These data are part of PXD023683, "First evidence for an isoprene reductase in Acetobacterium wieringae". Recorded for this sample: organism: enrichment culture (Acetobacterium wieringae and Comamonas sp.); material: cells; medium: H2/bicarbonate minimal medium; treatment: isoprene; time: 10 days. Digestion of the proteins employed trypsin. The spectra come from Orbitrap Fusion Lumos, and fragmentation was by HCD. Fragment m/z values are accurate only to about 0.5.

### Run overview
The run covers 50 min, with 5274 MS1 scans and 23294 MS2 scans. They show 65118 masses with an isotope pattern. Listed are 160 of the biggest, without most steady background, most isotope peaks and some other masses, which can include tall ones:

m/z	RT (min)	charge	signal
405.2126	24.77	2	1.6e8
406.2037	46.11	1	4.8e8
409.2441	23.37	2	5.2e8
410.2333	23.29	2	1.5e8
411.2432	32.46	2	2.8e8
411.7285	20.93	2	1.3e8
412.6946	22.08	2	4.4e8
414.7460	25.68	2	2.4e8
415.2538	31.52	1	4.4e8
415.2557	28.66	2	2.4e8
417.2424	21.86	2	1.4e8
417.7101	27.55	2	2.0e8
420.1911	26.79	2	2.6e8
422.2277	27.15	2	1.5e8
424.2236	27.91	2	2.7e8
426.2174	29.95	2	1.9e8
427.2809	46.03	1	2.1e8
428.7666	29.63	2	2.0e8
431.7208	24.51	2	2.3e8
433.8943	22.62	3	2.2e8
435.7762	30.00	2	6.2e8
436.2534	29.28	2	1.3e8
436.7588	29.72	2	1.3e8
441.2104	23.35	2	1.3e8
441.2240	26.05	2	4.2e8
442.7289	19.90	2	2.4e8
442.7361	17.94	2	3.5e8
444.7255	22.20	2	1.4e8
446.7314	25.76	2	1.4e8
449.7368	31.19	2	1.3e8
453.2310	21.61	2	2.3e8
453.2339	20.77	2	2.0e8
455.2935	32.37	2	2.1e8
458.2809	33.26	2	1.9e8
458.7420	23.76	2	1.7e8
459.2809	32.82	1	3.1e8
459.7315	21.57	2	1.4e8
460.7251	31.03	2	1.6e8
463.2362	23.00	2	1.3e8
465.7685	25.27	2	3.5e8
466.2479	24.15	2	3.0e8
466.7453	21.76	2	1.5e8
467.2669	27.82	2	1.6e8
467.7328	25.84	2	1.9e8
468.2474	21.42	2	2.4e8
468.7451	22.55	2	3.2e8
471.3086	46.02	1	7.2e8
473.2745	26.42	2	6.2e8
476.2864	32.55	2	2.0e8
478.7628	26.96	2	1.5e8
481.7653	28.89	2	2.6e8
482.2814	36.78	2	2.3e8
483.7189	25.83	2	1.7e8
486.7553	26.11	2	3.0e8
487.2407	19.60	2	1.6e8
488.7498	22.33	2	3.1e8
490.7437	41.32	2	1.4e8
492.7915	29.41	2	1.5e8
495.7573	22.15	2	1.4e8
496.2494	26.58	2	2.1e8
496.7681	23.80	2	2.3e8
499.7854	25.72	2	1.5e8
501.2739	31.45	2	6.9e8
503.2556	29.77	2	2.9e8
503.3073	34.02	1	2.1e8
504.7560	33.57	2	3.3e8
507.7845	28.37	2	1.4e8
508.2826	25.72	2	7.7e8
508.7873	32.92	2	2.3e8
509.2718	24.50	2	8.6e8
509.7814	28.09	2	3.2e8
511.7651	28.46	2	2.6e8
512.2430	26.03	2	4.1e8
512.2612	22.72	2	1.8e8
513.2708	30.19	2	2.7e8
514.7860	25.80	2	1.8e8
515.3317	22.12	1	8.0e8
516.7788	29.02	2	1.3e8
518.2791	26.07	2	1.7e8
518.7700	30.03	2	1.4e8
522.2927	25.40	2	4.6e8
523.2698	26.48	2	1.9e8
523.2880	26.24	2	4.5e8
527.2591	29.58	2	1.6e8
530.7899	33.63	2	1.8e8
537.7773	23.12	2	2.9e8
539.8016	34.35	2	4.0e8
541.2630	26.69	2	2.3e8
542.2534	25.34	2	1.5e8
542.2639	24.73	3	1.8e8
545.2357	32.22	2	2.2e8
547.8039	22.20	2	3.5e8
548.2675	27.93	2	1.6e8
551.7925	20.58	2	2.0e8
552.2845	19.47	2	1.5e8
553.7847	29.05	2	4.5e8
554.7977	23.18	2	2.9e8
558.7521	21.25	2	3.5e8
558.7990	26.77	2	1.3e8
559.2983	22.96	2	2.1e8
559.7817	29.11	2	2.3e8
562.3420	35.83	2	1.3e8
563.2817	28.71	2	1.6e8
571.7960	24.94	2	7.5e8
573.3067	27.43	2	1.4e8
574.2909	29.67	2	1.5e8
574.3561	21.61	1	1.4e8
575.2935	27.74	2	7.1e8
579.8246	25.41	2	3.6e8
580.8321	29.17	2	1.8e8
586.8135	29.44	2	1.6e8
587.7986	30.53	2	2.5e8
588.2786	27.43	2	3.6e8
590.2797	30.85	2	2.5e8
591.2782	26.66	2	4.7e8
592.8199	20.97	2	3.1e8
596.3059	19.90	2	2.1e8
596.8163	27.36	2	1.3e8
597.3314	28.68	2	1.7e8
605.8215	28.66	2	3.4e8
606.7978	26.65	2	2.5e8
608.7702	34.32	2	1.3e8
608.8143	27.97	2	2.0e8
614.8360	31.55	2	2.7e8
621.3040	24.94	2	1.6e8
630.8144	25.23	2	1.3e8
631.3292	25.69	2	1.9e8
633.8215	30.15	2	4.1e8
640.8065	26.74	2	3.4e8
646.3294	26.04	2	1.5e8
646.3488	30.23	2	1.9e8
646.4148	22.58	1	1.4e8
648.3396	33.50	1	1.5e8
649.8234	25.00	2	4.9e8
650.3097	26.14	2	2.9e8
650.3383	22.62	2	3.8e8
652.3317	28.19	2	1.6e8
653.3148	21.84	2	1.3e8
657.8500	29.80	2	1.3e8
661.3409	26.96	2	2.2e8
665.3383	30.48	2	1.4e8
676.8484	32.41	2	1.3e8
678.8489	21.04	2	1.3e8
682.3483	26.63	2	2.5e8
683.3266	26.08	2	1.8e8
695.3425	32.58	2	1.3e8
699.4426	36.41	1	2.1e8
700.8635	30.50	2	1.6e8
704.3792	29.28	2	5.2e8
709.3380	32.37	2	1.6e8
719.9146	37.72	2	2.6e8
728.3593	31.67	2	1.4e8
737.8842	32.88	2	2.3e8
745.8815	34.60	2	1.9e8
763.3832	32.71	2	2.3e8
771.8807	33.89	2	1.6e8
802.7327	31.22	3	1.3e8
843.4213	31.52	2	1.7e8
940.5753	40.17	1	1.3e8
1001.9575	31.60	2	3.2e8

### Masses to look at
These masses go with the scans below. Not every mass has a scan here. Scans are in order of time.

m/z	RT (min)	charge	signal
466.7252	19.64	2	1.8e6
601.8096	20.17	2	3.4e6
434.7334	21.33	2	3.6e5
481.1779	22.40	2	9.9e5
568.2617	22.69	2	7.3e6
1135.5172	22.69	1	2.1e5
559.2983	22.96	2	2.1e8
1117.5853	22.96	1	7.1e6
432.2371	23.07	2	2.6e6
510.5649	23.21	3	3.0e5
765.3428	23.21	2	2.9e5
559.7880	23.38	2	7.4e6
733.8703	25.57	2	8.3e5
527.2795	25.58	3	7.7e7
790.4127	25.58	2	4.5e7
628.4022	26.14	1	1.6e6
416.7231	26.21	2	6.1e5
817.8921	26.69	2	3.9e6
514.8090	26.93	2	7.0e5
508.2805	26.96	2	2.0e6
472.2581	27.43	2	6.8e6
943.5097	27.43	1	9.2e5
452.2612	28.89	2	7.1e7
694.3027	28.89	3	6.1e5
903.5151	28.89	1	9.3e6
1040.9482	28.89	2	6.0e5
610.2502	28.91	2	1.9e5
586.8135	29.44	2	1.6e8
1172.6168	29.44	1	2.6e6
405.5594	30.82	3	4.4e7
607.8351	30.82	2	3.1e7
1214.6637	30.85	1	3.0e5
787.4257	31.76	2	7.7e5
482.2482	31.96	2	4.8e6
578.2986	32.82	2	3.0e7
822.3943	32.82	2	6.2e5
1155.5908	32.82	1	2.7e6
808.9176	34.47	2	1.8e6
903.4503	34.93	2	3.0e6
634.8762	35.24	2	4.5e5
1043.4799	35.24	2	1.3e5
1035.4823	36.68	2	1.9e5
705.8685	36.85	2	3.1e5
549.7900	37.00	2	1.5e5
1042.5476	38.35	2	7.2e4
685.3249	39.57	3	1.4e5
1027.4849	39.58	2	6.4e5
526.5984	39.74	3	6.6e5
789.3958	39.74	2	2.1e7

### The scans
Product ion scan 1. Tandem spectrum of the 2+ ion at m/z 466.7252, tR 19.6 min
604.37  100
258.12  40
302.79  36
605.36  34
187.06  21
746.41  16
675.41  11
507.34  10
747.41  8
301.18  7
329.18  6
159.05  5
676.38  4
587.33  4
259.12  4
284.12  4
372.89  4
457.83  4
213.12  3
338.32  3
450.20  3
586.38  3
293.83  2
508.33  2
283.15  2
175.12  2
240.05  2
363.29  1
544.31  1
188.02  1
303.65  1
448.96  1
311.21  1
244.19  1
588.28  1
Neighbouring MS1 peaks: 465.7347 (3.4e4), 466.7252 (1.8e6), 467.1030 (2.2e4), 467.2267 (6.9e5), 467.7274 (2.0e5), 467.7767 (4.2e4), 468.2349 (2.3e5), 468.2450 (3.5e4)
Putative IDs:
* ADAAEQTAR, probability 0.99
Identified fragments:
- 175.12: y1
- 604.37: y5
- 302.79: y5^2
- 675.41: y6
- 338.32: y6^2
- 746.41: y7
- 187.06: b2
- 258.12: b3
- 587.33: y5-NH3
- 311.21: b4-H2O
- 159.05: a2
- 301.18: a4
- 457.83: precursor-H2O^2
- 588.28: y5-NH3+i
- 605.36: y5+i
- 676.38: y6+i
- 747.41: y7+i

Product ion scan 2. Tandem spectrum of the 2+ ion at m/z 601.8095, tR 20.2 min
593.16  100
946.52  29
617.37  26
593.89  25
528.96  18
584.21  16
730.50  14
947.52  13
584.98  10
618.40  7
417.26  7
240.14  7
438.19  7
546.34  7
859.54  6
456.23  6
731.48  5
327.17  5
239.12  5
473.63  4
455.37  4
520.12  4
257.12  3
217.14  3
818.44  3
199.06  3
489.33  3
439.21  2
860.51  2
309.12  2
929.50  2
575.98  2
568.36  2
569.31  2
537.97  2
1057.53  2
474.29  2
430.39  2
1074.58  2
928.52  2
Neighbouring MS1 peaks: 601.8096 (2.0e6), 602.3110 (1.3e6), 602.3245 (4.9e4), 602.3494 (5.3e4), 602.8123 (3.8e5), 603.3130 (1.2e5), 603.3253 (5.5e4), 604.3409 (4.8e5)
Putative IDs:
* QQSEIAENRK, probability 0.99
Identified fragments:
- 417.26: y3
- 546.34: y4
- 617.37: y5
- 309.12: y5^2
- 730.50: y6
- 859.54: y7
- 946.52: y8
- 1074.58: y9
- 257.12: b2
- 928.52: y8-H2O
- 929.50: y8-NH3
- 1057.53: y9-NH3
- 239.12: b2-H2O
- 240.14: b2-NH3
- 327.17: b3-NH3
- 456.23: b4-NH3
- 568.36: b5-H2O
- 528.96: b9^2 or y9-H2O^2
- 593.16: precursor-H2O^2
- 618.40: y5+i
- 731.48: y6+i
- 860.51: y7+i
- 947.52: y8+i

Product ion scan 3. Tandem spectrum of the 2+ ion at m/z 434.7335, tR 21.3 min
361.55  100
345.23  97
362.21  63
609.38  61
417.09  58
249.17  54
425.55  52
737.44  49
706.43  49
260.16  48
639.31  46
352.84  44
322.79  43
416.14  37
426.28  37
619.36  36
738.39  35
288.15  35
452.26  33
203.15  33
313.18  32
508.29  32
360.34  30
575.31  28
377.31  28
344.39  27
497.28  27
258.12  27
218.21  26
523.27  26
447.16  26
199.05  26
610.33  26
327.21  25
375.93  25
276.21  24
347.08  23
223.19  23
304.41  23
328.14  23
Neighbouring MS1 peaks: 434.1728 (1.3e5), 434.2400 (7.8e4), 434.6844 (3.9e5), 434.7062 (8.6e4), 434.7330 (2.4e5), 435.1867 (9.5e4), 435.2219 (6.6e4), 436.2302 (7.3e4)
Putative IDs:
* MKTYPTK, probability 0.95
Identified fragments:
- 345.23: y3
- 508.29: y4
- 609.38: y5
- 737.44: y6
- 260.16: b2
- 327.21: y3-H2O
- 360.34: y6-H2O^2
- 425.55: precursor-H2O^2
- 610.33: y5+i

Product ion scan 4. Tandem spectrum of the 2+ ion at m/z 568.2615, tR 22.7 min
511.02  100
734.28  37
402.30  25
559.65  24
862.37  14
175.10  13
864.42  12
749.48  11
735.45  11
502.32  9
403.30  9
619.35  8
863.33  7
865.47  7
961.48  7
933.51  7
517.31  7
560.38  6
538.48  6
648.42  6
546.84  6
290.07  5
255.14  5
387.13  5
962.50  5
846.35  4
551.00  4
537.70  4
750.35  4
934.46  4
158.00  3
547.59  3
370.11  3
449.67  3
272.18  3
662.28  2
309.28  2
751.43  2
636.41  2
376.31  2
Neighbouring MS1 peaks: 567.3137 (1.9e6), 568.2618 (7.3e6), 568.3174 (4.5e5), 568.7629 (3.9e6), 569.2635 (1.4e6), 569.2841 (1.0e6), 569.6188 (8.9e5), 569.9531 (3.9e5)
Putative IDs:
* DRDTMDQVR, probability 0.99
Identified fragments:
- 175.10: y1
- 402.30: y3
- 517.31: y4
- 648.42: y5
- 749.48: y6
- 864.42: y7
- 511.02: y8^2
- 272.18: b2
- 387.13: b3
- 619.35: b5
- 734.28: b6
- 862.37: b7
- 961.48: b8
- 846.35: y7-H2O
- 255.14: b2-NH3
- 370.11: b3-NH3
- 933.51: a8
- 403.30: y3+i
- 735.45: b6+i
- 750.35: y6+i
- 863.33: b7+i
- 865.47: y7+i
- 962.50: b8+i

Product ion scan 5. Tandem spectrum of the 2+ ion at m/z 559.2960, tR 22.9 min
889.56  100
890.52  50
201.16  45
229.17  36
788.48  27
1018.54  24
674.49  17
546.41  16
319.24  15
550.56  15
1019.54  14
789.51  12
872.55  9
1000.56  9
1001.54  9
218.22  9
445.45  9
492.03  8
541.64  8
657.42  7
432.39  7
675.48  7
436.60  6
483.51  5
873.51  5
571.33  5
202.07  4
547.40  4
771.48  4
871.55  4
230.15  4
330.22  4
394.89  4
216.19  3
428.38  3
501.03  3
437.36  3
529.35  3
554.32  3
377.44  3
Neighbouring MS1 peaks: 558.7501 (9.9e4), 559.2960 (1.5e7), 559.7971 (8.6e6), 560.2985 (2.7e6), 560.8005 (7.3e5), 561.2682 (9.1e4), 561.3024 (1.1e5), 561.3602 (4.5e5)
Putative IDs:
* VETNQNLTAK, probability 0.99
Identified fragments:
- 218.22: y2
- 319.24: y3
- 432.39: y4
- 546.41: y5
- 674.49: y6
- 788.48: y7
- 394.89: y7^2
- 889.56: y8
- 445.45: y8^2
- 1018.54: y9
- 229.17: b2
- 330.22: b3
- 529.35: y5-NH3
- 657.42: y6-NH3
- 871.55: y8-H2O
- 1000.56: y9-H2O
- 554.32: b5-H2O
- 201.16: a2
- 872.55: y8-NH3 or a8
- 550.56: precursor-H2O^2
- 547.40: y5+i
- 675.48: y6+i
- 789.51: y7+i
- 890.52: y8+i
- 1019.54: y9+i

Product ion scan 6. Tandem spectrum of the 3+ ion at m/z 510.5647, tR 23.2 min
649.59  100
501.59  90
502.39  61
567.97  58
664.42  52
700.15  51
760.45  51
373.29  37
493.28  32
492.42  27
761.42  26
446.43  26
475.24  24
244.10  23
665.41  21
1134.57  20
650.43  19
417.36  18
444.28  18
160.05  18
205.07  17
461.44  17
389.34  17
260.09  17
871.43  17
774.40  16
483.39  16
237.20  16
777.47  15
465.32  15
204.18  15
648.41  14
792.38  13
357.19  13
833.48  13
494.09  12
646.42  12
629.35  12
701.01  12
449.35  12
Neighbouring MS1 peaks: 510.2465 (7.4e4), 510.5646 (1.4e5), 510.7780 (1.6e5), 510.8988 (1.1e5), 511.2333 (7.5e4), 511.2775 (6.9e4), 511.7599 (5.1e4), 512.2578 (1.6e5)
Putative IDs:
* MTYGEDGKEEGSVK, probability 0.90
Identified fragments:
- 648.41: y6
- 833.48: y8
- 417.36: y8^2
- 1134.57: y11
- 567.97: y11^2
- 649.59: y12^2
- 700.15: y13^2
- 205.07: a2

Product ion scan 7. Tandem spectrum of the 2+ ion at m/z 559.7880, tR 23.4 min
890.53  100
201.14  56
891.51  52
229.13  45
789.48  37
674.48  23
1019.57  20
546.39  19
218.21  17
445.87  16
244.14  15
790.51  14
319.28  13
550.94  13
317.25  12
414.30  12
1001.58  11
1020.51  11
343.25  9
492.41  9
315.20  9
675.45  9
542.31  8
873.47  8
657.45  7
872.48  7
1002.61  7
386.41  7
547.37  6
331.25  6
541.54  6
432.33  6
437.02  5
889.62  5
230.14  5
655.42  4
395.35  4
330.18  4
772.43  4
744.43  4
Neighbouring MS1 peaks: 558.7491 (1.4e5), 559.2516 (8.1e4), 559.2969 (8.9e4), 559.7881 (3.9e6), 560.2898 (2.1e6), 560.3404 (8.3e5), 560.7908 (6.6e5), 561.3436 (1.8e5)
Against scan 5, the neutral mass is about 0.98 Da heavier. The peaks in common include scan 5's b3, y2, y3, y4, y5, y6, y7^2 and y8^2.
Putative IDs:
* VETN[+0.9840]QNLTAK, probability 0.75
* VETNQN[+0.9840]LTAK, probability 0.15
* VETNQ[+0.9840]NLTAK, probability 0.05
The peaks do not settle the modification site.
Identified fragments, taking the likeliest candidate:
- 218.21: y2
- 319.28: y3
- 432.33: y4
- 546.39: y5
- 674.48: y6
- 789.48: y7
- 395.35: y7^2
- 890.53: y8
- 445.87: y8^2
- 1019.57: y9
- 229.13: b2
- 330.18: b3
- 414.30: y4-H2O
- 657.45: y6-NH3
- 386.41: y7-H2O^2
- 872.48: y8-H2O
- 1001.58: y9-H2O
- 201.14: a2
- 550.94: precursor-H2O^2
- 547.37: y5+i
- 675.45: y6+i
- 790.51: y7+i
- 891.51: y8+i
- 1020.51: y9+i

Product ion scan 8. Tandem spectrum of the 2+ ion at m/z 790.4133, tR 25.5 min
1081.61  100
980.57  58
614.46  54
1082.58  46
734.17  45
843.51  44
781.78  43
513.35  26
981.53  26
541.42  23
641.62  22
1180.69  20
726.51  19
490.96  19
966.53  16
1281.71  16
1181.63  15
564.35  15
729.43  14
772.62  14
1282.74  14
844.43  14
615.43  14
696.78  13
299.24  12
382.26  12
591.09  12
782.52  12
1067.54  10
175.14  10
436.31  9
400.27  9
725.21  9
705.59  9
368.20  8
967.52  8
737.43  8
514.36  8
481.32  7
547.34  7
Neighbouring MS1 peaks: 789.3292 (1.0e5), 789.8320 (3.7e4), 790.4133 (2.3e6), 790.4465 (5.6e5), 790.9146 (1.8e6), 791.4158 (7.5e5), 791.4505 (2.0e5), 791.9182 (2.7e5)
Putative IDs:
* IGQTVTHNDTPQIR, probability 0.99
Identified fragments:
- 175.14: y1
- 513.35: y4
- 614.46: y5
- 729.43: y6
- 843.51: y7
- 980.57: y8
- 490.96: y8^2
- 1081.61: y9
- 541.42: y9^2
- 1180.69: y10
- 591.09: y10^2
- 1281.71: y11
- 641.62: y11^2
- 705.59: y12^2
- 734.17: y13^2
- 299.24: b3
- 400.27: b4
- 737.43: b7
- 966.53: b9
- 1067.54: b10
- 382.26: b4-H2O
- 481.32: b5-H2O
- 781.78: precursor-H2O^2
- 514.36: y4+i
- 615.43: y5+i
- 844.43: y7+i
- 967.52: b9+i
- 981.53: y8+i
- 1082.58: y9+i
- 1181.63: y10+i
- 1282.74: y11+i

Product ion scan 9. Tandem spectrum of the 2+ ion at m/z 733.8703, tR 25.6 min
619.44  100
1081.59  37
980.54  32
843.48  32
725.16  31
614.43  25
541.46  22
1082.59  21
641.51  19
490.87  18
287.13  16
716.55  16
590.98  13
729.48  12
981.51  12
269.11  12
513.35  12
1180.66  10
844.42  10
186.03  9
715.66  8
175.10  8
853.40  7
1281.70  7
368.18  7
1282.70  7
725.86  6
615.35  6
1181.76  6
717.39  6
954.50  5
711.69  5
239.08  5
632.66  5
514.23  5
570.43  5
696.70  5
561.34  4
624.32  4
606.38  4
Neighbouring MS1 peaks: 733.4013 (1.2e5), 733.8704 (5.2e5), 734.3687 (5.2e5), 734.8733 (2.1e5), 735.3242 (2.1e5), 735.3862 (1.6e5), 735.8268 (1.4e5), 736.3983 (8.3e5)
Against scan 8, this peptide measures about 113.09 Da lighter. The two peak together, so the shorter may have broken off the longer in the ion source. The peaks in common include scan 8's y8, y8^2, y9, y9^2, y10, y10^2, y11 and y11^2. Moved by the same mass: scan 8's b3 to 186.03 (b2 here), b4 to 287.13 (b3 here), b7 to 624.32 (b6 here), b9 to 853.40 (b8 here), b10 to 954.50 (b9 here).
Putative IDs:
* GQTVTHNDTPQIR, probability 0.99
Identified fragments:
- 175.10: y1
- 513.35: y4
- 614.43: y5
- 729.48: y6
- 843.48: y7
- 980.54: y8
- 490.87: y8^2
- 1081.59: y9
- 541.46: y9^2
- 1180.66: y10
- 590.98: y10^2
- 1281.70: y11
- 641.51: y11^2
- 186.03: b2
- 287.13: b3
- 624.32: b6
- 853.40: b8
- 954.50: b9
- 269.11: b3-H2O
- 368.18: b4-H2O
- 606.38: b6-H2O
- 725.16: precursor-H2O^2
- 514.23: y4+i
- 615.35: y5+i
- 844.42: y7+i
- 981.51: y8+i
- 1082.59: y9+i
- 1181.76: y10+i
- 1282.70: y11+i

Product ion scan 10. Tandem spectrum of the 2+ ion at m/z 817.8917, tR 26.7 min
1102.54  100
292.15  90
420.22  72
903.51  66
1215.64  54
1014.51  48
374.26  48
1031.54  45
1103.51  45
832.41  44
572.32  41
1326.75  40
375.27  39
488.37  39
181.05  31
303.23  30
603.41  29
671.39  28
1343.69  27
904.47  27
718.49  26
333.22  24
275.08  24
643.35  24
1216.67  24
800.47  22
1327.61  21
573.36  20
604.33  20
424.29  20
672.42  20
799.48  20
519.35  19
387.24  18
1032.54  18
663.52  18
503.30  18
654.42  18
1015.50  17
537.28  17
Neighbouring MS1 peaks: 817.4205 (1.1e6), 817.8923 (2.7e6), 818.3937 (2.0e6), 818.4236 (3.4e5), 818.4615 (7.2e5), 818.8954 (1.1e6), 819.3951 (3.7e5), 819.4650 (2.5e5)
Putative IDs:
* YQQLAQANDDLNNK, probability 0.99
Identified fragments:
- 375.27: y3
- 488.37: y4
- 603.41: y5
- 718.49: y6
- 832.41: y7
- 903.51: y8
- 1031.54: y9
- 1102.54: y10
- 1215.64: y11
- 1343.69: y12
- 292.15: b2
- 420.22: b3
- 604.33: b5
- 1032.54: b9
- 663.52: y12-H2O^2
- 275.08: b2-NH3
- 1014.51: b9-H2O or y9-NH3
- 904.47: y8+i
- 1103.51: y10+i
- 1216.67: y11+i

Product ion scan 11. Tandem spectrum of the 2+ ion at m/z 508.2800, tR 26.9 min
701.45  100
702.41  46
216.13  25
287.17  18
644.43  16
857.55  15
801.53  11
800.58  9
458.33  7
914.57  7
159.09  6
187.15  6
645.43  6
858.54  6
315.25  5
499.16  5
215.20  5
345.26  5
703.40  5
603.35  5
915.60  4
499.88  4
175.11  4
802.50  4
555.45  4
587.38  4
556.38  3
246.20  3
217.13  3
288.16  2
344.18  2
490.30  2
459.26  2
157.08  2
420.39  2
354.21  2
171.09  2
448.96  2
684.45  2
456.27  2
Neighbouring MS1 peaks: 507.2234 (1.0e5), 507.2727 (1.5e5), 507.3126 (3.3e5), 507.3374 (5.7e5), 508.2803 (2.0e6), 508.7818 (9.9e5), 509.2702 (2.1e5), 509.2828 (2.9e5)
Putative IDs:
* TGGVGGEIVAR, probability 0.99
Identified fragments:
- 175.11: y1
- 246.20: y2
- 345.26: y3
- 458.33: y4
- 587.38: y5
- 644.43: y6
- 701.45: y7
- 800.58: y8
- 857.55: y9
- 914.57: y10
- 159.09: b2
- 216.13: b3
- 315.25: b4
- 157.08: y1-H2O
- 684.45: y7-NH3
- 354.21: b5-H2O
- 287.17: a4
- 459.26: y4+i
- 645.43: y6+i
- 702.41: y7+i
- 858.54: y9+i
- 915.60: y10+i

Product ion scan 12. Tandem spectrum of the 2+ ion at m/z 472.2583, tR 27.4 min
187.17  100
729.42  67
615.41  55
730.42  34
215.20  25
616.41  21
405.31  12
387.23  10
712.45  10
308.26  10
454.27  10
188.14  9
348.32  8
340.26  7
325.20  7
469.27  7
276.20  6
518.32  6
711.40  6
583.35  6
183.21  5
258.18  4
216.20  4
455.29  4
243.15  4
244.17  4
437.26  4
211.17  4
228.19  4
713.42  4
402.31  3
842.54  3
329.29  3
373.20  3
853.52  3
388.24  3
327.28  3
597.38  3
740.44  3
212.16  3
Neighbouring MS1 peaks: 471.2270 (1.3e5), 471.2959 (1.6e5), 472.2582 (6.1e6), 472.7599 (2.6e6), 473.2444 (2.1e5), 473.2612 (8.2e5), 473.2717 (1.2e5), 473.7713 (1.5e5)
Putative IDs:
* TLNPIEEK, probability 0.95
Identified fragments:
- 276.20: y2
- 405.31: y3
- 518.32: y4
- 615.41: y5
- 308.26: y5^2
- 729.42: y6
- 842.54: y7
- 215.20: b2
- 329.29: b3
- 258.18: y2-H2O
- 387.23: y3-H2O
- 597.38: y5-H2O
- 711.40: y6-H2O
- 712.45: y6-NH3
- 187.17: a2
- 616.41: y5+i
- 713.42: y6-NH3+i
- 730.42: y6+i

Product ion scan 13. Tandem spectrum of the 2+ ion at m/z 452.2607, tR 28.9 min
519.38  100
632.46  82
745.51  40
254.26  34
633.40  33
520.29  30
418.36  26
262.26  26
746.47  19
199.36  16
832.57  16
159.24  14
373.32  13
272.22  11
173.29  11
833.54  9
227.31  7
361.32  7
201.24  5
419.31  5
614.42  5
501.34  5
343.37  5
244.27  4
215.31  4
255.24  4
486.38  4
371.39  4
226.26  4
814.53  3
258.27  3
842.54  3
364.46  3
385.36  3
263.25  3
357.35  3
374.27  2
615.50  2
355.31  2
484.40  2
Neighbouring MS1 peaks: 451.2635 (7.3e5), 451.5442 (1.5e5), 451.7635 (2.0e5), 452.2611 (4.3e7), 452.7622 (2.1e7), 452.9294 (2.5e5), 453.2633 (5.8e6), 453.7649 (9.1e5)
Putative IDs:
* ASLITGVDK, probability 0.99
Identified fragments:
- 262.26: y2
- 361.32: y3
- 418.36: y4
- 519.38: y5
- 632.46: y6
- 745.51: y7
- 373.32: y7^2
- 832.57: y8
- 159.24: b2
- 272.22: b3
- 385.36: b4
- 486.38: b5
- 343.37: y3-H2O
- 501.34: y5-H2O
- 614.42: y6-H2O
- 814.53: y8-H2O
- 254.26: b3-H2O
- 357.35: a4
- 419.31: y4+i
- 520.29: y5+i
- 633.40: y6+i
- 746.47: y7+i
- 833.54: y8+i

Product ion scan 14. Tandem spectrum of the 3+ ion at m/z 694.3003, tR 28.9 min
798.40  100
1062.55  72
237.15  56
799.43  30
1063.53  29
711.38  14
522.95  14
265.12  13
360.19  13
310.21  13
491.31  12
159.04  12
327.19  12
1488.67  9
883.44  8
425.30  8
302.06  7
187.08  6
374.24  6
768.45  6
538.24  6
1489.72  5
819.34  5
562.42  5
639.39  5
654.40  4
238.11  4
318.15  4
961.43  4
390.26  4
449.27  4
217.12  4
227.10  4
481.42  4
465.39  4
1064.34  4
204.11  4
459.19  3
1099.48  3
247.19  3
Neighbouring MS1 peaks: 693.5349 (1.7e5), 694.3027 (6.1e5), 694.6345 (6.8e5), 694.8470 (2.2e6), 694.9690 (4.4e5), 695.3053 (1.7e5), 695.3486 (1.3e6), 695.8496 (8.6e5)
Putative IDs:
* DADYKPEYSEDETIDYK, probability 0.99
Identified fragments:
- 310.21: y2
- 425.30: y3
- 538.24: y4
- 639.39: y5
- 768.45: y6
- 883.44: y7
- 1099.48: y9
- 1488.67: y12
- 187.08: b2
- 302.06: b3
- 465.39: b4
- 819.34: b7
- 159.04: a2
- 1489.72: y12+i

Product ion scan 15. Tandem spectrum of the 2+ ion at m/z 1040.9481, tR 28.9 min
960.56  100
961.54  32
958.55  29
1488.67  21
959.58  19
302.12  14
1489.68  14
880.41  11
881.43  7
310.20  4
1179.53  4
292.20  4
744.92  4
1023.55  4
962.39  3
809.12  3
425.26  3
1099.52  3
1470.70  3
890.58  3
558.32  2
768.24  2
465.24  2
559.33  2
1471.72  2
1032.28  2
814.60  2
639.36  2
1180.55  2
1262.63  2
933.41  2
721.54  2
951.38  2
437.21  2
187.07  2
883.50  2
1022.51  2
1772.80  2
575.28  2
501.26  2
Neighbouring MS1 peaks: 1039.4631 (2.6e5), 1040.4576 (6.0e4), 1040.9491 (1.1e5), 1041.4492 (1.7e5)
The same neutral mass as scan 14, at another charge and at about the same time. Recurring here: that scan's b3, b4, y2, y3, y5, y7, y9 and y12.
Putative IDs:
* DADYKPEYSEDETIDYK, probability 0.99
Identified fragments:
- 310.20: y2
- 425.26: y3
- 639.36: y5
- 883.50: y7
- 1099.52: y9
- 1262.63: y10
- 1488.67: y12
- 744.92: y12^2
- 809.12: y13^2
- 890.58: y14^2
- 187.07: b2
- 302.12: b3
- 465.24: b4
- 292.20: y2-H2O
- 1470.70: y12-H2O
- 575.28: b5-H2O
- 437.21: a4
- 1489.68: y12+i

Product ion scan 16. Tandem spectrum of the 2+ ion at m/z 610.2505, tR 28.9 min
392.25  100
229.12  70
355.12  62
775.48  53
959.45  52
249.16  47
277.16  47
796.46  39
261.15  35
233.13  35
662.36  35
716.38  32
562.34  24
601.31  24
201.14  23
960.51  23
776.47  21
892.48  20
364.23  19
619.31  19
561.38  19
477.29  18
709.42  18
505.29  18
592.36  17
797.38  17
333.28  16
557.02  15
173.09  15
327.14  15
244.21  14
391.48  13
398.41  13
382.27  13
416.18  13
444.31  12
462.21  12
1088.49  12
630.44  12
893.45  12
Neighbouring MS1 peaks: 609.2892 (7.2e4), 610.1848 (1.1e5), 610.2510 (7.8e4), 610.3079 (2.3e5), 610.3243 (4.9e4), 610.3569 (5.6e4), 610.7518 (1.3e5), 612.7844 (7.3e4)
Putative IDs:
* MEYSFGDNEK, probability 0.95
Identified fragments:
- 505.29: y4
- 562.34: y5
- 709.42: y6
- 355.12: y6^2
- 796.46: y7
- 959.45: y8
- 1088.49: y9
- 261.15: b2
- 233.13: a2
- 601.31: precursor-H2O^2
- 797.38: y7+i
- 960.51: y8+i

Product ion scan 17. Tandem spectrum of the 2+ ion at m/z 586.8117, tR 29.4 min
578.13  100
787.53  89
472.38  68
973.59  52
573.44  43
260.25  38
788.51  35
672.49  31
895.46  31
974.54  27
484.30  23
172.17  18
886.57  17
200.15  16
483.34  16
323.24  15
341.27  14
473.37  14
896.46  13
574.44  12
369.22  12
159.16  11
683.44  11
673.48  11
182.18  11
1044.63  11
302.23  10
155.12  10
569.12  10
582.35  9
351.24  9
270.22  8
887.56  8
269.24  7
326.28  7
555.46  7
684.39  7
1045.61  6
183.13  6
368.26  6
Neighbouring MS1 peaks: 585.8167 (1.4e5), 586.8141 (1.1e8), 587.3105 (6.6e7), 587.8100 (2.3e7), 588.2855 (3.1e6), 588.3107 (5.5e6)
Putative IDs:
* QASVDVTPDLK, probability 0.99
Identified fragments:
- 260.25: y2
- 472.38: y4
- 573.44: y5
- 672.49: y6
- 787.53: y7
- 886.57: y8
- 973.59: y9
- 1044.63: y10
- 200.15: b2
- 555.46: y5-H2O
- 182.18: b2-H2O
- 269.24: b3-H2O
- 270.22: b3-NH3
- 368.26: b4-H2O
- 369.22: b4-NH3
- 483.34: b5-H2O
- 484.30: b5-NH3
- 582.35: b6-H2O
- 683.44: b7-H2O
- 895.46: b9-H2O
- 172.17: a2
- 578.13: precursor-H2O^2
- 473.37: y4+i
- 574.44: y5+i
- 673.48: y6+i
- 788.51: y7+i
- 887.56: y8+i
- 974.54: y9+i
- 1045.61: y10+i

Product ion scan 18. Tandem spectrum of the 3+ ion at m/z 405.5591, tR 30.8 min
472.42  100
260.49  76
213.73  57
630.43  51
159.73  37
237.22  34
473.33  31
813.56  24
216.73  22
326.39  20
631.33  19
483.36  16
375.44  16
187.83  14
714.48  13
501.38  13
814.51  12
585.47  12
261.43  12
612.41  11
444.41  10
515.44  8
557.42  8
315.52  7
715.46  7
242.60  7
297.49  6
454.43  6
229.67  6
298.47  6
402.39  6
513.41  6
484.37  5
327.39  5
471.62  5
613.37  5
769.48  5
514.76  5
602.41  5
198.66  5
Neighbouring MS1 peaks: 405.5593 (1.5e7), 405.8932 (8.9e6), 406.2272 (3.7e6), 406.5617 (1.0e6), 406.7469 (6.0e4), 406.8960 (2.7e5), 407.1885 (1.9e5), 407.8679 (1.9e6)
Putative IDs:
* DASKVEIPDIK, probability 0.99
Identified fragments:
- 260.49: y2
- 375.44: y3
- 472.42: y4
- 585.47: y5
- 714.48: y6
- 813.56: y7
- 471.62: y8^2
- 402.39: b4
- 501.38: b5
- 630.43: b6
- 454.43: y4-H2O
- 483.36: b5-H2O
- 612.41: b6-H2O
- 473.33: y4+i
- 631.33: b6+i
- 715.46: y6+i
- 814.51: y7+i

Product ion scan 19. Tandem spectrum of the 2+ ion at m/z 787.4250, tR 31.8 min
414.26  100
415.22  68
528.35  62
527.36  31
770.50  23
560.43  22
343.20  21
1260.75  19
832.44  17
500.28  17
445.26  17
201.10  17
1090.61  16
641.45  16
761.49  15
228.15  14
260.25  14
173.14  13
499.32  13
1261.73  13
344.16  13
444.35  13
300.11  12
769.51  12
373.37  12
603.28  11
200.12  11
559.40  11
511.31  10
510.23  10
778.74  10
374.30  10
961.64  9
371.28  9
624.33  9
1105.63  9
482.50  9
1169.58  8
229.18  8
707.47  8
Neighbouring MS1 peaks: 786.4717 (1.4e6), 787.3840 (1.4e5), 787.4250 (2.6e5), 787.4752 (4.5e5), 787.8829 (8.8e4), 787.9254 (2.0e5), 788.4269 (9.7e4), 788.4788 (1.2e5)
Putative IDs:
* TVIGLEEAGTGQGTIK, probability 0.99
Identified fragments:
- 260.25: y2
- 603.28: y6
- 761.49: y8
- 832.44: y9
- 961.64: y10
- 1090.61: y11
- 1260.75: y13
- 201.10: b2
- 371.28: b4
- 528.35: y5-H2O
- 173.14: a2
- 343.20: a4 or y3-H2O
- 778.74: precursor-H2O^2
- 1261.73: y13+i

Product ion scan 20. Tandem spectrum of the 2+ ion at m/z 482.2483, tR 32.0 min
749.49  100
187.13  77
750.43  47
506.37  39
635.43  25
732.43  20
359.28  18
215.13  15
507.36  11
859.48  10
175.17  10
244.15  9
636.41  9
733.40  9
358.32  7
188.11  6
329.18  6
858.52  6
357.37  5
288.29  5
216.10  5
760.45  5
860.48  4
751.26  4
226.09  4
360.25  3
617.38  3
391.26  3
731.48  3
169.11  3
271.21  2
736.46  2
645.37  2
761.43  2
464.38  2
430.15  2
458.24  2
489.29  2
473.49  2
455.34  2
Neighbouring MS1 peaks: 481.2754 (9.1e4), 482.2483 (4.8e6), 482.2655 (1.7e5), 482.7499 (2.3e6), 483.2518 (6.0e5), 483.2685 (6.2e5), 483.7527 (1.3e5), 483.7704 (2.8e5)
Putative IDs:
* DVNEFALR, probability 0.99
Identified fragments:
- 175.17: y1
- 288.29: y2
- 359.28: y3
- 506.37: y4
- 635.43: y5
- 749.49: y6
- 215.13: b2
- 329.18: b3
- 458.24: b4
- 271.21: y2-NH3
- 489.29: y4-NH3
- 617.38: y5-H2O
- 731.48: y6-H2O
- 732.43: y6-NH3
- 187.13: a2
- 360.25: y3+i
- 507.36: y4+i
- 636.41: y5+i
- 733.40: y6-NH3+i
- 750.43: y6+i

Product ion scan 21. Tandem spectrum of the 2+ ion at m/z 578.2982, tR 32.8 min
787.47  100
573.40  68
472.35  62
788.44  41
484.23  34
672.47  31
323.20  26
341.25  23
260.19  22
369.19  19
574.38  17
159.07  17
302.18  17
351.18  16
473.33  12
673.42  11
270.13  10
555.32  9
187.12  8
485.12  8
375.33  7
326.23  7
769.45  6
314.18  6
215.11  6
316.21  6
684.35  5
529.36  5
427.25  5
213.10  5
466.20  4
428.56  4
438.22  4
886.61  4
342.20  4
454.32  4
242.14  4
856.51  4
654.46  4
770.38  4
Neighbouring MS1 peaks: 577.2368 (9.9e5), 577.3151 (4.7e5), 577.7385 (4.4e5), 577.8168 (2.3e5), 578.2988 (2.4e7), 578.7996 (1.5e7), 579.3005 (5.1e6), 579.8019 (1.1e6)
Relative to scan 17, the neutral mass is about 17.03 Da lighter. The peaks in common include scan 17's y2, y4, y5, y6, y7 and y8.
Putative IDs:
* [-17.0265]-QASVDVTPDLK, probability 0.99
Identified fragments:
- 260.19: y2
- 375.33: y3
- 472.35: y4
- 573.40: y5
- 672.47: y6
- 787.47: y7
- 886.61: y8
- 270.13: b3
- 369.19: b4
- 484.23: b5
- 684.35: b7
- 454.32: y4-H2O
- 654.46: y6-H2O
- 769.45: y7-H2O
- 351.18: b4-H2O
- 466.20: b5-H2O
- 341.25: a4
- 555.32: y5-H2O or a6
- 473.33: y4+i
- 485.12: b5+i
- 574.38: y5+i
- 673.42: y6+i
- 788.44: y7+i

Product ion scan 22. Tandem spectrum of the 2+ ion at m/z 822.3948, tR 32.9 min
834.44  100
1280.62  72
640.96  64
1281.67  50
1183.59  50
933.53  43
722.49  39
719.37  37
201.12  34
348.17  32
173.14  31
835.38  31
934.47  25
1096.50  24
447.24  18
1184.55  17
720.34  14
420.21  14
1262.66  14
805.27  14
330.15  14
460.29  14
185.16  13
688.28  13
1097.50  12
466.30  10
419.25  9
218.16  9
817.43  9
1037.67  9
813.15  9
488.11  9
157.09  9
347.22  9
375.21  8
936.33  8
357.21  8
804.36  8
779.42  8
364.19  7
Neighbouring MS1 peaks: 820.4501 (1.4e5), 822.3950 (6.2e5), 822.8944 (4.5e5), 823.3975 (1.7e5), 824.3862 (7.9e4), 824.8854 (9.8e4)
Putative IDs:
* SLYPSYVN[+0.9840]GSDLEAK, probability 0.90
Identified fragments:
- 218.16: y2
- 347.22: y3
- 460.29: y4
- 719.37: y7
- 834.44: y8
- 933.53: y9
- 1096.50: y10
- 1183.59: y11
- 1280.62: y12
- 640.96: y12^2
- 722.49: y13^2
- 201.12: b2
- 364.19: b3
- 1184.55: b11
- 330.15: y3-NH3
- 817.43: y8-NH3
- 1262.66: y12-H2O
- 173.14: a2
- 720.34: y7+i
- 835.38: y8+i
- 934.47: y9+i
- 1097.50: y10+i
- 1281.67: y12+i

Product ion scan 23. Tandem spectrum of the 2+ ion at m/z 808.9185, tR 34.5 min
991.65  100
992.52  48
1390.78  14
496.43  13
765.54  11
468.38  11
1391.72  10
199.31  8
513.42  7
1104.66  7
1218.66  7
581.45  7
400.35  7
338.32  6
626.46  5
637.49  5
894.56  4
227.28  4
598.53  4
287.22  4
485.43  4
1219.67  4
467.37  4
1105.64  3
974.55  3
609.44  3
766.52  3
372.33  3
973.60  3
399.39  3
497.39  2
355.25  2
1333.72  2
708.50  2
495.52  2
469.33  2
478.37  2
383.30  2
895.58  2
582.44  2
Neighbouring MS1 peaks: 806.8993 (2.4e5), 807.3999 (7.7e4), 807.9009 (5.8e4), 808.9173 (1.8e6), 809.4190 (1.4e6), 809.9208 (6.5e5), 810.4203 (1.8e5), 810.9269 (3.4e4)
Putative IDs:
* LLGDNLPEGAGIEYR, probability 0.99
Identified fragments:
- 338.32: y2
- 467.37: y3
- 637.49: y5
- 708.50: y6
- 765.54: y7
- 894.56: y8
- 991.65: y9
- 1104.66: y10
- 1218.66: y11
- 1333.72: y12
- 1390.78: y13
- 227.28: b2
- 399.39: b4
- 513.42: b5
- 626.46: b6
- 973.60: y9-H2O
- 974.55: y9-NH3
- 609.44: b6-NH3
- 199.31: a2
- 485.43: a5
- 598.53: a6
- 496.43: b5-NH3 or y9^2
- 766.52: y7+i
- 895.58: y8+i
- 992.52: y9+i
- 1105.64: y10+i
- 1219.67: y11+i
- 1391.72: y13+i

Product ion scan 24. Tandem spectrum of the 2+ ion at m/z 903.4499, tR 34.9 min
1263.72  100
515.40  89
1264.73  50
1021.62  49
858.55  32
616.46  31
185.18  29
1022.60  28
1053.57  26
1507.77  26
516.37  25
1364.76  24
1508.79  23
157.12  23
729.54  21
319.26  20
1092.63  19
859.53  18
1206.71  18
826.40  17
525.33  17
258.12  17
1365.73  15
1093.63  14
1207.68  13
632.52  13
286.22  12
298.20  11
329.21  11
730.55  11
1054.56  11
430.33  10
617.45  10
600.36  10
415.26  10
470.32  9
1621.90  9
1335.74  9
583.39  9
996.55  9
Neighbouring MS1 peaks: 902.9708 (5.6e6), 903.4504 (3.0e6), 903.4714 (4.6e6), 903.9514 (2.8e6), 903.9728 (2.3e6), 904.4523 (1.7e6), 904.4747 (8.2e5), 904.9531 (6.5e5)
Putative IDs:
* GEAALTPLGGIGEDTGGYK, probability 0.99
Identified fragments:
- 826.40: y8
- 470.32: y9^2
- 996.55: y10
- 1053.57: y11
- 1263.72: y13
- 632.52: y13^2
- 1364.76: y14
- 258.12: b3
- 329.21: b4
- 515.40: a6
- 525.33: y5 or b6-H2O
- 1054.56: y11+i
- 1264.73: y13+i
- 1365.73: y14+i

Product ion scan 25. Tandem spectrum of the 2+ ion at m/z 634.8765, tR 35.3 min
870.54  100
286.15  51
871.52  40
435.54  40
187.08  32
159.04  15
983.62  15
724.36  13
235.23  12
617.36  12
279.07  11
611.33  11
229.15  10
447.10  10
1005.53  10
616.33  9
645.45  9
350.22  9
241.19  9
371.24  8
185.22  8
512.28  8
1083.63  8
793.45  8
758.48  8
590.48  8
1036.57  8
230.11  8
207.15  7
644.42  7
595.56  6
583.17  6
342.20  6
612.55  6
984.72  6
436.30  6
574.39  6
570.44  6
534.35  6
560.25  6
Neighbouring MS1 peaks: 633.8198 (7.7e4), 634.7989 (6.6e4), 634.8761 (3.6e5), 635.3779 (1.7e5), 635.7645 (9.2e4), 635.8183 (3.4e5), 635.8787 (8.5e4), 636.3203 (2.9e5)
Putative IDs:
* SVVIPEGVEVIK, probability 0.90
Identified fragments:
- 644.42: y6
- 870.54: y8
- 435.54: y8^2
- 983.62: y9
- 187.08: b2
- 286.15: b3
- 342.20: y3-NH3
- 570.44: y5-NH3
- 159.04: a2
- 371.24: a4
- 871.52: y8+i
- 984.72: y9+i

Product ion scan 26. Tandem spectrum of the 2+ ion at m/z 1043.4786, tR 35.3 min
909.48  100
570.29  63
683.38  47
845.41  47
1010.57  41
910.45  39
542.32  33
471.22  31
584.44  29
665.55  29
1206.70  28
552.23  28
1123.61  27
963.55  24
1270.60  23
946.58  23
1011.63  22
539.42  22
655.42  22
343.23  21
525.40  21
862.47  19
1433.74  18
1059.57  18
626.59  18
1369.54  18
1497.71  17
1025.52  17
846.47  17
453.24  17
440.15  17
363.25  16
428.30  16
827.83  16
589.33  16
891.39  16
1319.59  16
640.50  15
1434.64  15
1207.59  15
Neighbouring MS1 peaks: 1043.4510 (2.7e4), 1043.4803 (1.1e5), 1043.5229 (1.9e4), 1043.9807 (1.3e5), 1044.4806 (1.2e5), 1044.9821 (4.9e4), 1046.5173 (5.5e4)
Putative IDs:
* SEAGLMNLM[+15.9949]LTPSM[+15.9949]NTSEK, probability 0.90
Identified fragments:
- 363.25: y3
- 909.48: y8
- 1010.57: y9
- 1123.61: y10
- 1270.60: y11
- 1497.71: y13
- 589.33: b6
- 963.55: b9
- 683.38: y12-H2O^2
- 440.15: b5-H2O
- 1059.57: b10-NH3
- 910.45: y8+i
- 1011.63: y9+i

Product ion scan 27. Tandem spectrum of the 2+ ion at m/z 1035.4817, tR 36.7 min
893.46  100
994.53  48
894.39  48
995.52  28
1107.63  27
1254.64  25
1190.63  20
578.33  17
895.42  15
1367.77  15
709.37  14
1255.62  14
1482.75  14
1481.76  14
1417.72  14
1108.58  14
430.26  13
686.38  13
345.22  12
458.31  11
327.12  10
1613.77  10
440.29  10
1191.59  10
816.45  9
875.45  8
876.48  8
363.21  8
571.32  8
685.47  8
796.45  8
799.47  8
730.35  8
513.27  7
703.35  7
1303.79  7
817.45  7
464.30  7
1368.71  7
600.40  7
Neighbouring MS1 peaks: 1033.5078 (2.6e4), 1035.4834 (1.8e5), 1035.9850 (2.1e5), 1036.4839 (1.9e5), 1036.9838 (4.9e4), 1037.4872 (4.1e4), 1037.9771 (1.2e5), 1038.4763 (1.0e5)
Compared with scan 26, this peptide measures about 15.99 Da lighter. Shared peaks include that scan's y3. Shifted by that mass: scan 26's y8 to 893.46, y9 to 994.53, y10 to 1107.63, y11 to 1254.64, y13 to 1481.76.
Putative IDs:
* SEAGLMNLM[+15.9949]LTPSMNTSEK, probability 0.99
Identified fragments:
- 363.21: y3
- 464.30: y4
- 578.33: y5
- 709.37: y6
- 796.45: y7
- 893.46: y8
- 994.53: y9
- 1107.63: y10
- 1254.64: y11
- 1367.77: y12
- 1481.76: y13
- 345.22: b4
- 458.31: b5
- 703.35: b7
- 816.45: b8
- 875.45: y8-H2O
- 327.12: b4-H2O
- 440.29: b5-H2O
- 571.32: b6-H2O
- 685.47: b7-H2O
- 686.38: b7-NH3
- 799.47: b8-NH3
- 430.26: a5
- 894.39: y8+i
- 995.52: y9+i
- 1108.58: y10+i
- 1255.62: y11+i
- 1368.71: y12+i
- 1482.75: y13+i

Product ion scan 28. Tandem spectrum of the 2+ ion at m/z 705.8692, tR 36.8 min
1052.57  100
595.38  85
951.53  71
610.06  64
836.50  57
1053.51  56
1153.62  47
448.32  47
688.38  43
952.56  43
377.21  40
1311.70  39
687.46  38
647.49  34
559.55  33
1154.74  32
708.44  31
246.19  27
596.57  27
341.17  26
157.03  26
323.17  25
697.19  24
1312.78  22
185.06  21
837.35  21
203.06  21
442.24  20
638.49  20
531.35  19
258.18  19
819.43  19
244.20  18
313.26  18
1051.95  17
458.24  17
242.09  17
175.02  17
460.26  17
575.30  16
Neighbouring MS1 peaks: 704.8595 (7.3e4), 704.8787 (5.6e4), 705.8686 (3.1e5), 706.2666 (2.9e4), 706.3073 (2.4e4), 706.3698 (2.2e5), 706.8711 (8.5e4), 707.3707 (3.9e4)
Putative IDs:
* VGTTTDQIFAMVK, probability 0.99
Identified fragments:
- 246.19: y2
- 377.21: y3
- 448.32: y4
- 595.38: y5
- 708.44: y6
- 836.50: y7
- 951.53: y8
- 1052.57: y9
- 1153.62: y10
- 1311.70: y12
- 157.03: b2
- 258.18: b3
- 460.26: b5
- 575.30: b6
- 819.43: y7-NH3
- 341.17: b4-H2O
- 442.24: b5-H2O
- 697.19: precursor-H2O^2
- 596.57: y5+i
- 837.35: y7+i
- 952.56: y8+i
- 1053.51: y9+i
- 1154.74: y10+i
- 1312.78: y12+i

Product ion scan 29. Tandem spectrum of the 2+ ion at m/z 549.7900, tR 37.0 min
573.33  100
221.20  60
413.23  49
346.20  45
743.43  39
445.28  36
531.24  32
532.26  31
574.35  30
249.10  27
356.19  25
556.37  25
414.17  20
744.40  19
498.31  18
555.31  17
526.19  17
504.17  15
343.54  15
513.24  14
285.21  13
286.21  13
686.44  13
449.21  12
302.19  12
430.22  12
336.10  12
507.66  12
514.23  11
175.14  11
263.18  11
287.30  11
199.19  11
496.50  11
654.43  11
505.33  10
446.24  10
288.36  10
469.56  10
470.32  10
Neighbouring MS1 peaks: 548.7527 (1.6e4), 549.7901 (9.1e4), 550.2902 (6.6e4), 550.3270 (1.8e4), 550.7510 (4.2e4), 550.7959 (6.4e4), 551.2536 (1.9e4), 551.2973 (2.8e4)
Putative IDs:
* [-17.0265]-QIMGIQVGNR, probability 0.99
Identified fragments:
- 175.14: y1
- 346.20: y3
- 445.28: y4
- 573.33: y5
- 686.44: y6
- 743.43: y7
- 356.19: b3
- 413.23: b4
- 526.19: b5
- 654.43: b6
- 498.31: a5
- 446.24: y4+i
- 574.35: y5+i
- 744.40: y7+i

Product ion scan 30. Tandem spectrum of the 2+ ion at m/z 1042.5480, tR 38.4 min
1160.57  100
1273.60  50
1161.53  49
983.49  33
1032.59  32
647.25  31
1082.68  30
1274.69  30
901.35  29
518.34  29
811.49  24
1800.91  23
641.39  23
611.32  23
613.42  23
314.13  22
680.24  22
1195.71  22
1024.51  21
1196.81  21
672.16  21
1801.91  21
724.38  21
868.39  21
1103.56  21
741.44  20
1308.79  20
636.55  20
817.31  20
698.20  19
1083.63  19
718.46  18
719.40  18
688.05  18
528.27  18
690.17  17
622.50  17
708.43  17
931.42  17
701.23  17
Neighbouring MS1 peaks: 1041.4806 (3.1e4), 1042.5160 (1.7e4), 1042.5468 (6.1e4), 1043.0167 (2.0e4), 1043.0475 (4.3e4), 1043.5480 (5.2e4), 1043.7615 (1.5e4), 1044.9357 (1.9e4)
Putative IDs:
* GILPTDTLLGATNVAENAGEK, probability 0.99
Identified fragments:
- 518.34: y5
- 647.25: y6
- 718.46: y7
- 817.31: y8
- 931.42: y9
- 1032.59: y10
- 1103.56: y11
- 1160.57: y12
- 1273.60: y13
- 1800.91: y18
- 811.49: b8
- 680.24: b7-H2O
- 1161.53: y12+i
- 1274.69: y13+i
- 1801.91: y18+i

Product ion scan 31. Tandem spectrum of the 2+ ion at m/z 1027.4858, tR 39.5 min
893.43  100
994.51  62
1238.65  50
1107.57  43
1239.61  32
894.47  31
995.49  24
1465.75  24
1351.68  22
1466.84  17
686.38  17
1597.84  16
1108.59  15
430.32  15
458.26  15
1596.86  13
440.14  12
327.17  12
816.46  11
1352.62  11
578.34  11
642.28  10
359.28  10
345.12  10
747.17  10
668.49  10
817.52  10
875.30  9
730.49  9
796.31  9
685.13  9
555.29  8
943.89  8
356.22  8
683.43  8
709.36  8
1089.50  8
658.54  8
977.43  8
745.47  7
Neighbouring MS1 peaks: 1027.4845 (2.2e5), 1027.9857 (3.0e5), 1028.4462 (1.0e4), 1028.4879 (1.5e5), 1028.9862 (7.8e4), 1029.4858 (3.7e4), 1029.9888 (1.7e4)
Relative to scan 27, this peptide measures about 15.99 Da lighter. Recurring here: scan 27's b5, b8, y5, y6, y7, y8, y9 and y10. Shifted by that mass: that scan's y11 to 1238.65, y12 to 1351.68, y13 to 1465.75.
Putative IDs:
* SEAGLMNLMLTPSMNTSEK, probability 0.99
Identified fragments:
- 578.34: y5
- 709.36: y6
- 796.31: y7
- 893.43: y8
- 994.51: y9
- 1107.57: y10
- 1238.65: y11
- 1351.68: y12
- 1465.75: y13
- 1596.86: y14
- 345.12: b4
- 458.26: b5
- 816.46: b8
- 977.43: y9-NH3
- 1089.50: y10-H2O
- 327.17: b4-H2O
- 440.14: b5-H2O
- 686.38: b7-NH3
- 430.32: a5
- 894.47: y8+i
- 995.49: y9+i
- 1108.59: y10+i
- 1239.61: y11+i
- 1352.62: y12+i
- 1466.84: y13+i
- 1597.84: y14+i

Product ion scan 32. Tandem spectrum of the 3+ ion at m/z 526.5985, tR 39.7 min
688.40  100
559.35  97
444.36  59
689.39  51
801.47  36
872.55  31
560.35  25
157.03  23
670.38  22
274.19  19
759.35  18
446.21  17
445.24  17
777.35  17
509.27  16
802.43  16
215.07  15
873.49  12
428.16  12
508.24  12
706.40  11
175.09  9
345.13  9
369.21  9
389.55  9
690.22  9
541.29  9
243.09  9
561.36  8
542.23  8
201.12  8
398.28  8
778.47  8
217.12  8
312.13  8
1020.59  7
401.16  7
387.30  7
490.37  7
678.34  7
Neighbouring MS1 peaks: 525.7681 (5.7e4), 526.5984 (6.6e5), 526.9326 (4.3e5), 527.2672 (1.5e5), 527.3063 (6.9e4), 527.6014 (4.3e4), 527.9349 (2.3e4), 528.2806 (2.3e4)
Putative IDs:
* GGDDTLFALEDGIVR, probability 0.99
Identified fragments:
- 175.09: y1
- 274.19: y2
- 387.30: y3
- 444.36: y4
- 559.35: y5
- 688.40: y6
- 801.47: y7
- 401.16: y7^2
- 872.55: y8
- 345.13: b4
- 446.21: b5
- 706.40: b7
- 777.35: b8
- 389.55: b8^2
- 369.21: y3-H2O
- 670.38: y6-H2O
- 428.16: b5-H2O
- 759.35: b8-H2O
- 678.34: a7
- 541.29: b6-H2O or y5-H2O
- 445.24: y4+i
- 560.35: y5+i
- 689.39: y6+i
- 778.47: b8+i
- 802.43: y7+i
- 873.49: y8+i

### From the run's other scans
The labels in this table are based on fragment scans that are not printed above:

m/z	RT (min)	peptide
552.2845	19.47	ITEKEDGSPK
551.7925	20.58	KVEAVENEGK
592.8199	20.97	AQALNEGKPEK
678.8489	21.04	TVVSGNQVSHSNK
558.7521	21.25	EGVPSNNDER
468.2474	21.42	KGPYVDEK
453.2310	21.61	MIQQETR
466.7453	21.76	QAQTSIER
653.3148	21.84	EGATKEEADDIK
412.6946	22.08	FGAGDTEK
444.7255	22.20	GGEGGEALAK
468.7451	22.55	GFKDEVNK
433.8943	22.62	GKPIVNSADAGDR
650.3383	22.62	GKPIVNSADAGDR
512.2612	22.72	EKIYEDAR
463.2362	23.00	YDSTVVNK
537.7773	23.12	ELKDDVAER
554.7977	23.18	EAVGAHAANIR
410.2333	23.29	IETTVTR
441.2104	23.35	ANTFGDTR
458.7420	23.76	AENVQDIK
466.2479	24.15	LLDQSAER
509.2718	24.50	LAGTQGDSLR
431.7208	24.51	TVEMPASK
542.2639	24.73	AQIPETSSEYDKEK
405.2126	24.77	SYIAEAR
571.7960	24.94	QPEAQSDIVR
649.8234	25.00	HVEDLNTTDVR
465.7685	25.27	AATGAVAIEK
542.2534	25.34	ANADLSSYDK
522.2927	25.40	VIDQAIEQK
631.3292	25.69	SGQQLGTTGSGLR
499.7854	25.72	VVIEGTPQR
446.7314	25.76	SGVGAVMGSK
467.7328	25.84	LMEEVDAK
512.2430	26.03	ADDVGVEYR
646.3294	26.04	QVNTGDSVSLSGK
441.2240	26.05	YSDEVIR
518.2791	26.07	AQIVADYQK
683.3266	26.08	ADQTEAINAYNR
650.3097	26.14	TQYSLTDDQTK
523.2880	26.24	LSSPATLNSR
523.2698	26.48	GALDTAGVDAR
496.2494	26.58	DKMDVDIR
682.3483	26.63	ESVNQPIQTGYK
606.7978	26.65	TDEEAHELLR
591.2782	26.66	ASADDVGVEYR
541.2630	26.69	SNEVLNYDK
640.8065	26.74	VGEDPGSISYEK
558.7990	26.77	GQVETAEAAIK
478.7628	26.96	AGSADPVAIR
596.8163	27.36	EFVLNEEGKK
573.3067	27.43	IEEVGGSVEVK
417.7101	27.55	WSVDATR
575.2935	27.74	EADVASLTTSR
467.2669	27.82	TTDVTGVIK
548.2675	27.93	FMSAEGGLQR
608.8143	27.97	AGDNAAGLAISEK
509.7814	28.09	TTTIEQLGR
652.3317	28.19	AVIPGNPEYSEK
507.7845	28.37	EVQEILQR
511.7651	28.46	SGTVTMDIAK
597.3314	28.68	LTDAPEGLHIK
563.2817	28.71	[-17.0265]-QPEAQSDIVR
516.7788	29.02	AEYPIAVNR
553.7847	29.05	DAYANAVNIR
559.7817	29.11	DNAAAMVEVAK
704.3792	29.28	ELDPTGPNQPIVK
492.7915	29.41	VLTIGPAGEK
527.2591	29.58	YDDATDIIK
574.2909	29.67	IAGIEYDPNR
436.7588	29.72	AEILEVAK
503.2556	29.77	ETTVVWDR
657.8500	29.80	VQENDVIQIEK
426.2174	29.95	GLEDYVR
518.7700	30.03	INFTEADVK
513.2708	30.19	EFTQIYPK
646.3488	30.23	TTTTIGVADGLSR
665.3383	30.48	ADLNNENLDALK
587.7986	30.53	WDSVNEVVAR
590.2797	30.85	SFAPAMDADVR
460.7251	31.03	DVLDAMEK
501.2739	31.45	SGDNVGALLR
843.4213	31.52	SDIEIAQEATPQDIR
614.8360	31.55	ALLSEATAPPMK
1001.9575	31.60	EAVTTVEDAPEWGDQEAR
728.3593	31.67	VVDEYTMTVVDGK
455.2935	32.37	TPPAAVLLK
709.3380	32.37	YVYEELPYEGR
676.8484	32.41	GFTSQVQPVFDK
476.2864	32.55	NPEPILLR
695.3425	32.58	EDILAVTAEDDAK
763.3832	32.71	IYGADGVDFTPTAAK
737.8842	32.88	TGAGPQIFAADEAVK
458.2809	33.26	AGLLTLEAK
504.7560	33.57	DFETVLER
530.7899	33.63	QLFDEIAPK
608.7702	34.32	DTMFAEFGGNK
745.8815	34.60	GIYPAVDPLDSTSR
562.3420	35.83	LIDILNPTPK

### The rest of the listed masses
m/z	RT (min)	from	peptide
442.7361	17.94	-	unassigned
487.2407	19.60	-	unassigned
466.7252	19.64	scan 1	ADAAEQTAR
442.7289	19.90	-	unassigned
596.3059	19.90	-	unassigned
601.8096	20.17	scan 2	QQSEIAENRK
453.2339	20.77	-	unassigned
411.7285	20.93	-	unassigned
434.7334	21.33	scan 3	MKTYPTK
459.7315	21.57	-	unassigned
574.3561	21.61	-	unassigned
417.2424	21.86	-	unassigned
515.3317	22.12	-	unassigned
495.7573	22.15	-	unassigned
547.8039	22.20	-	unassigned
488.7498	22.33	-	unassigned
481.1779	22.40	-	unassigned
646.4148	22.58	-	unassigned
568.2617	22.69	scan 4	DRDTMDQVR
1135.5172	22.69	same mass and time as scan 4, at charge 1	DRDTMDQVR
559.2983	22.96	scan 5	VETNQNLTAK
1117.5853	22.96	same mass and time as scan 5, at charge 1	VETNQNLTAK
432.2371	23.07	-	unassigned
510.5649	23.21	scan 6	MTYGEDGKEEGSVK
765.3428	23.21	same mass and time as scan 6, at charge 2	MTYGEDGKEEGSVK
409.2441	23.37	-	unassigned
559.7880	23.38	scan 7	VETN[+0.9840]QNLTAK (site uncertain)
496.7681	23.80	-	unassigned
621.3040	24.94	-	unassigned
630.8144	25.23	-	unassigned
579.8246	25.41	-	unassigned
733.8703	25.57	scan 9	GQTVTHNDTPQIR
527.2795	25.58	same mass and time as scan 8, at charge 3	IGQTVTHNDTPQIR
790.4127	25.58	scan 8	IGQTVTHNDTPQIR
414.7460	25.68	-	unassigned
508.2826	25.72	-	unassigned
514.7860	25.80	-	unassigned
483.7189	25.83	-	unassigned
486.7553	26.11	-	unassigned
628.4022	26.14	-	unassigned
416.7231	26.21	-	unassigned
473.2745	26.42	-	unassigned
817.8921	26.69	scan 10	YQQLAQANDDLNNK
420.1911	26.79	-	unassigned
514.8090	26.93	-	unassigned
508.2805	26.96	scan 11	TGGVGGEIVAR
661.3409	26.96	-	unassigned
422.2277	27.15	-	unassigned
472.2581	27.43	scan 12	TLNPIEEK
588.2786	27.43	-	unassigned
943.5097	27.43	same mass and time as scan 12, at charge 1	TLNPIEEK
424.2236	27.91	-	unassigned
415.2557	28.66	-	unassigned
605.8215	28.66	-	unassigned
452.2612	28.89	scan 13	ASLITGVDK
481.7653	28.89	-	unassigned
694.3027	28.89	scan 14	DADYKPEYSEDETIDYK
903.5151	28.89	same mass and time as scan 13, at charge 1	ASLITGVDK
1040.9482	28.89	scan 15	DADYKPEYSEDETIDYK
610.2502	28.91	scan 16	MEYSFGDNEK
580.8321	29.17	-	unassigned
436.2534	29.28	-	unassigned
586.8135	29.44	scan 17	QASVDVTPDLK
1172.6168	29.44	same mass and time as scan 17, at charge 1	QASVDVTPDLK
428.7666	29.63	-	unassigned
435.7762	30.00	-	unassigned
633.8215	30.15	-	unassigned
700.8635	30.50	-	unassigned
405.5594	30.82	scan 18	DASKVEIPDIK
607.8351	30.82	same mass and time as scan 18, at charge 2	DASKVEIPDIK
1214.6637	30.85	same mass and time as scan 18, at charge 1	DASKVEIPDIK
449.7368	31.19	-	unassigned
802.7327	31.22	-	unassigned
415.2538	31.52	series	likely a PEG-type polymer or detergent, in a series with steps of C2H4O
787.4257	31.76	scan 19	TVIGLEEAGTGQGTIK
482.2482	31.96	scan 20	DVNEFALR
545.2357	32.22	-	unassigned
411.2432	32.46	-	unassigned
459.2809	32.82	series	likely a PEG-type polymer or detergent, in a series with steps of C2H4O
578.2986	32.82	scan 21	[-17.0265]-QASVDVTPDLK
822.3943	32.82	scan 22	SLYPSYVN[+0.9840]GSDLEAK
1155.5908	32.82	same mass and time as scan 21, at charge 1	[-17.0265]-QASVDVTPDLK
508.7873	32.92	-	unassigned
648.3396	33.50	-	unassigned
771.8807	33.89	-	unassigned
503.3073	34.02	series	likely a PEG-type polymer or detergent, in a series with steps of C2H4O
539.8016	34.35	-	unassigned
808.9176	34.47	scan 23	LLGDNLPEGAGIEYR
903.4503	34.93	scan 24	GEAALTPLGGIGEDTGGYK
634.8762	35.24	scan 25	SVVIPEGVEVIK
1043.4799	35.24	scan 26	SEAGLMNLM[+15.9949]LTPSM[+15.9949]NTSEK
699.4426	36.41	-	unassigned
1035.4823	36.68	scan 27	SEAGLMNLM[+15.9949]LTPSMNTSEK
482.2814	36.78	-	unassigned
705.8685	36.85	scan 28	VGTTTDQIFAMVK
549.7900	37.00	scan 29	[-17.0265]-QIMGIQVGNR
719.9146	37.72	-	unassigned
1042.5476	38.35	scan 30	GILPTDTLLGATNVAENAGEK
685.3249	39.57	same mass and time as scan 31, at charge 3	SEAGLMNLMLTPSMNTSEK
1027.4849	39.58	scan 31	SEAGLMNLMLTPSMNTSEK
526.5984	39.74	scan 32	GGDDTLFALEDGIVR
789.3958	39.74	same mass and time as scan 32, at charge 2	GGDDTLFALEDGIVR
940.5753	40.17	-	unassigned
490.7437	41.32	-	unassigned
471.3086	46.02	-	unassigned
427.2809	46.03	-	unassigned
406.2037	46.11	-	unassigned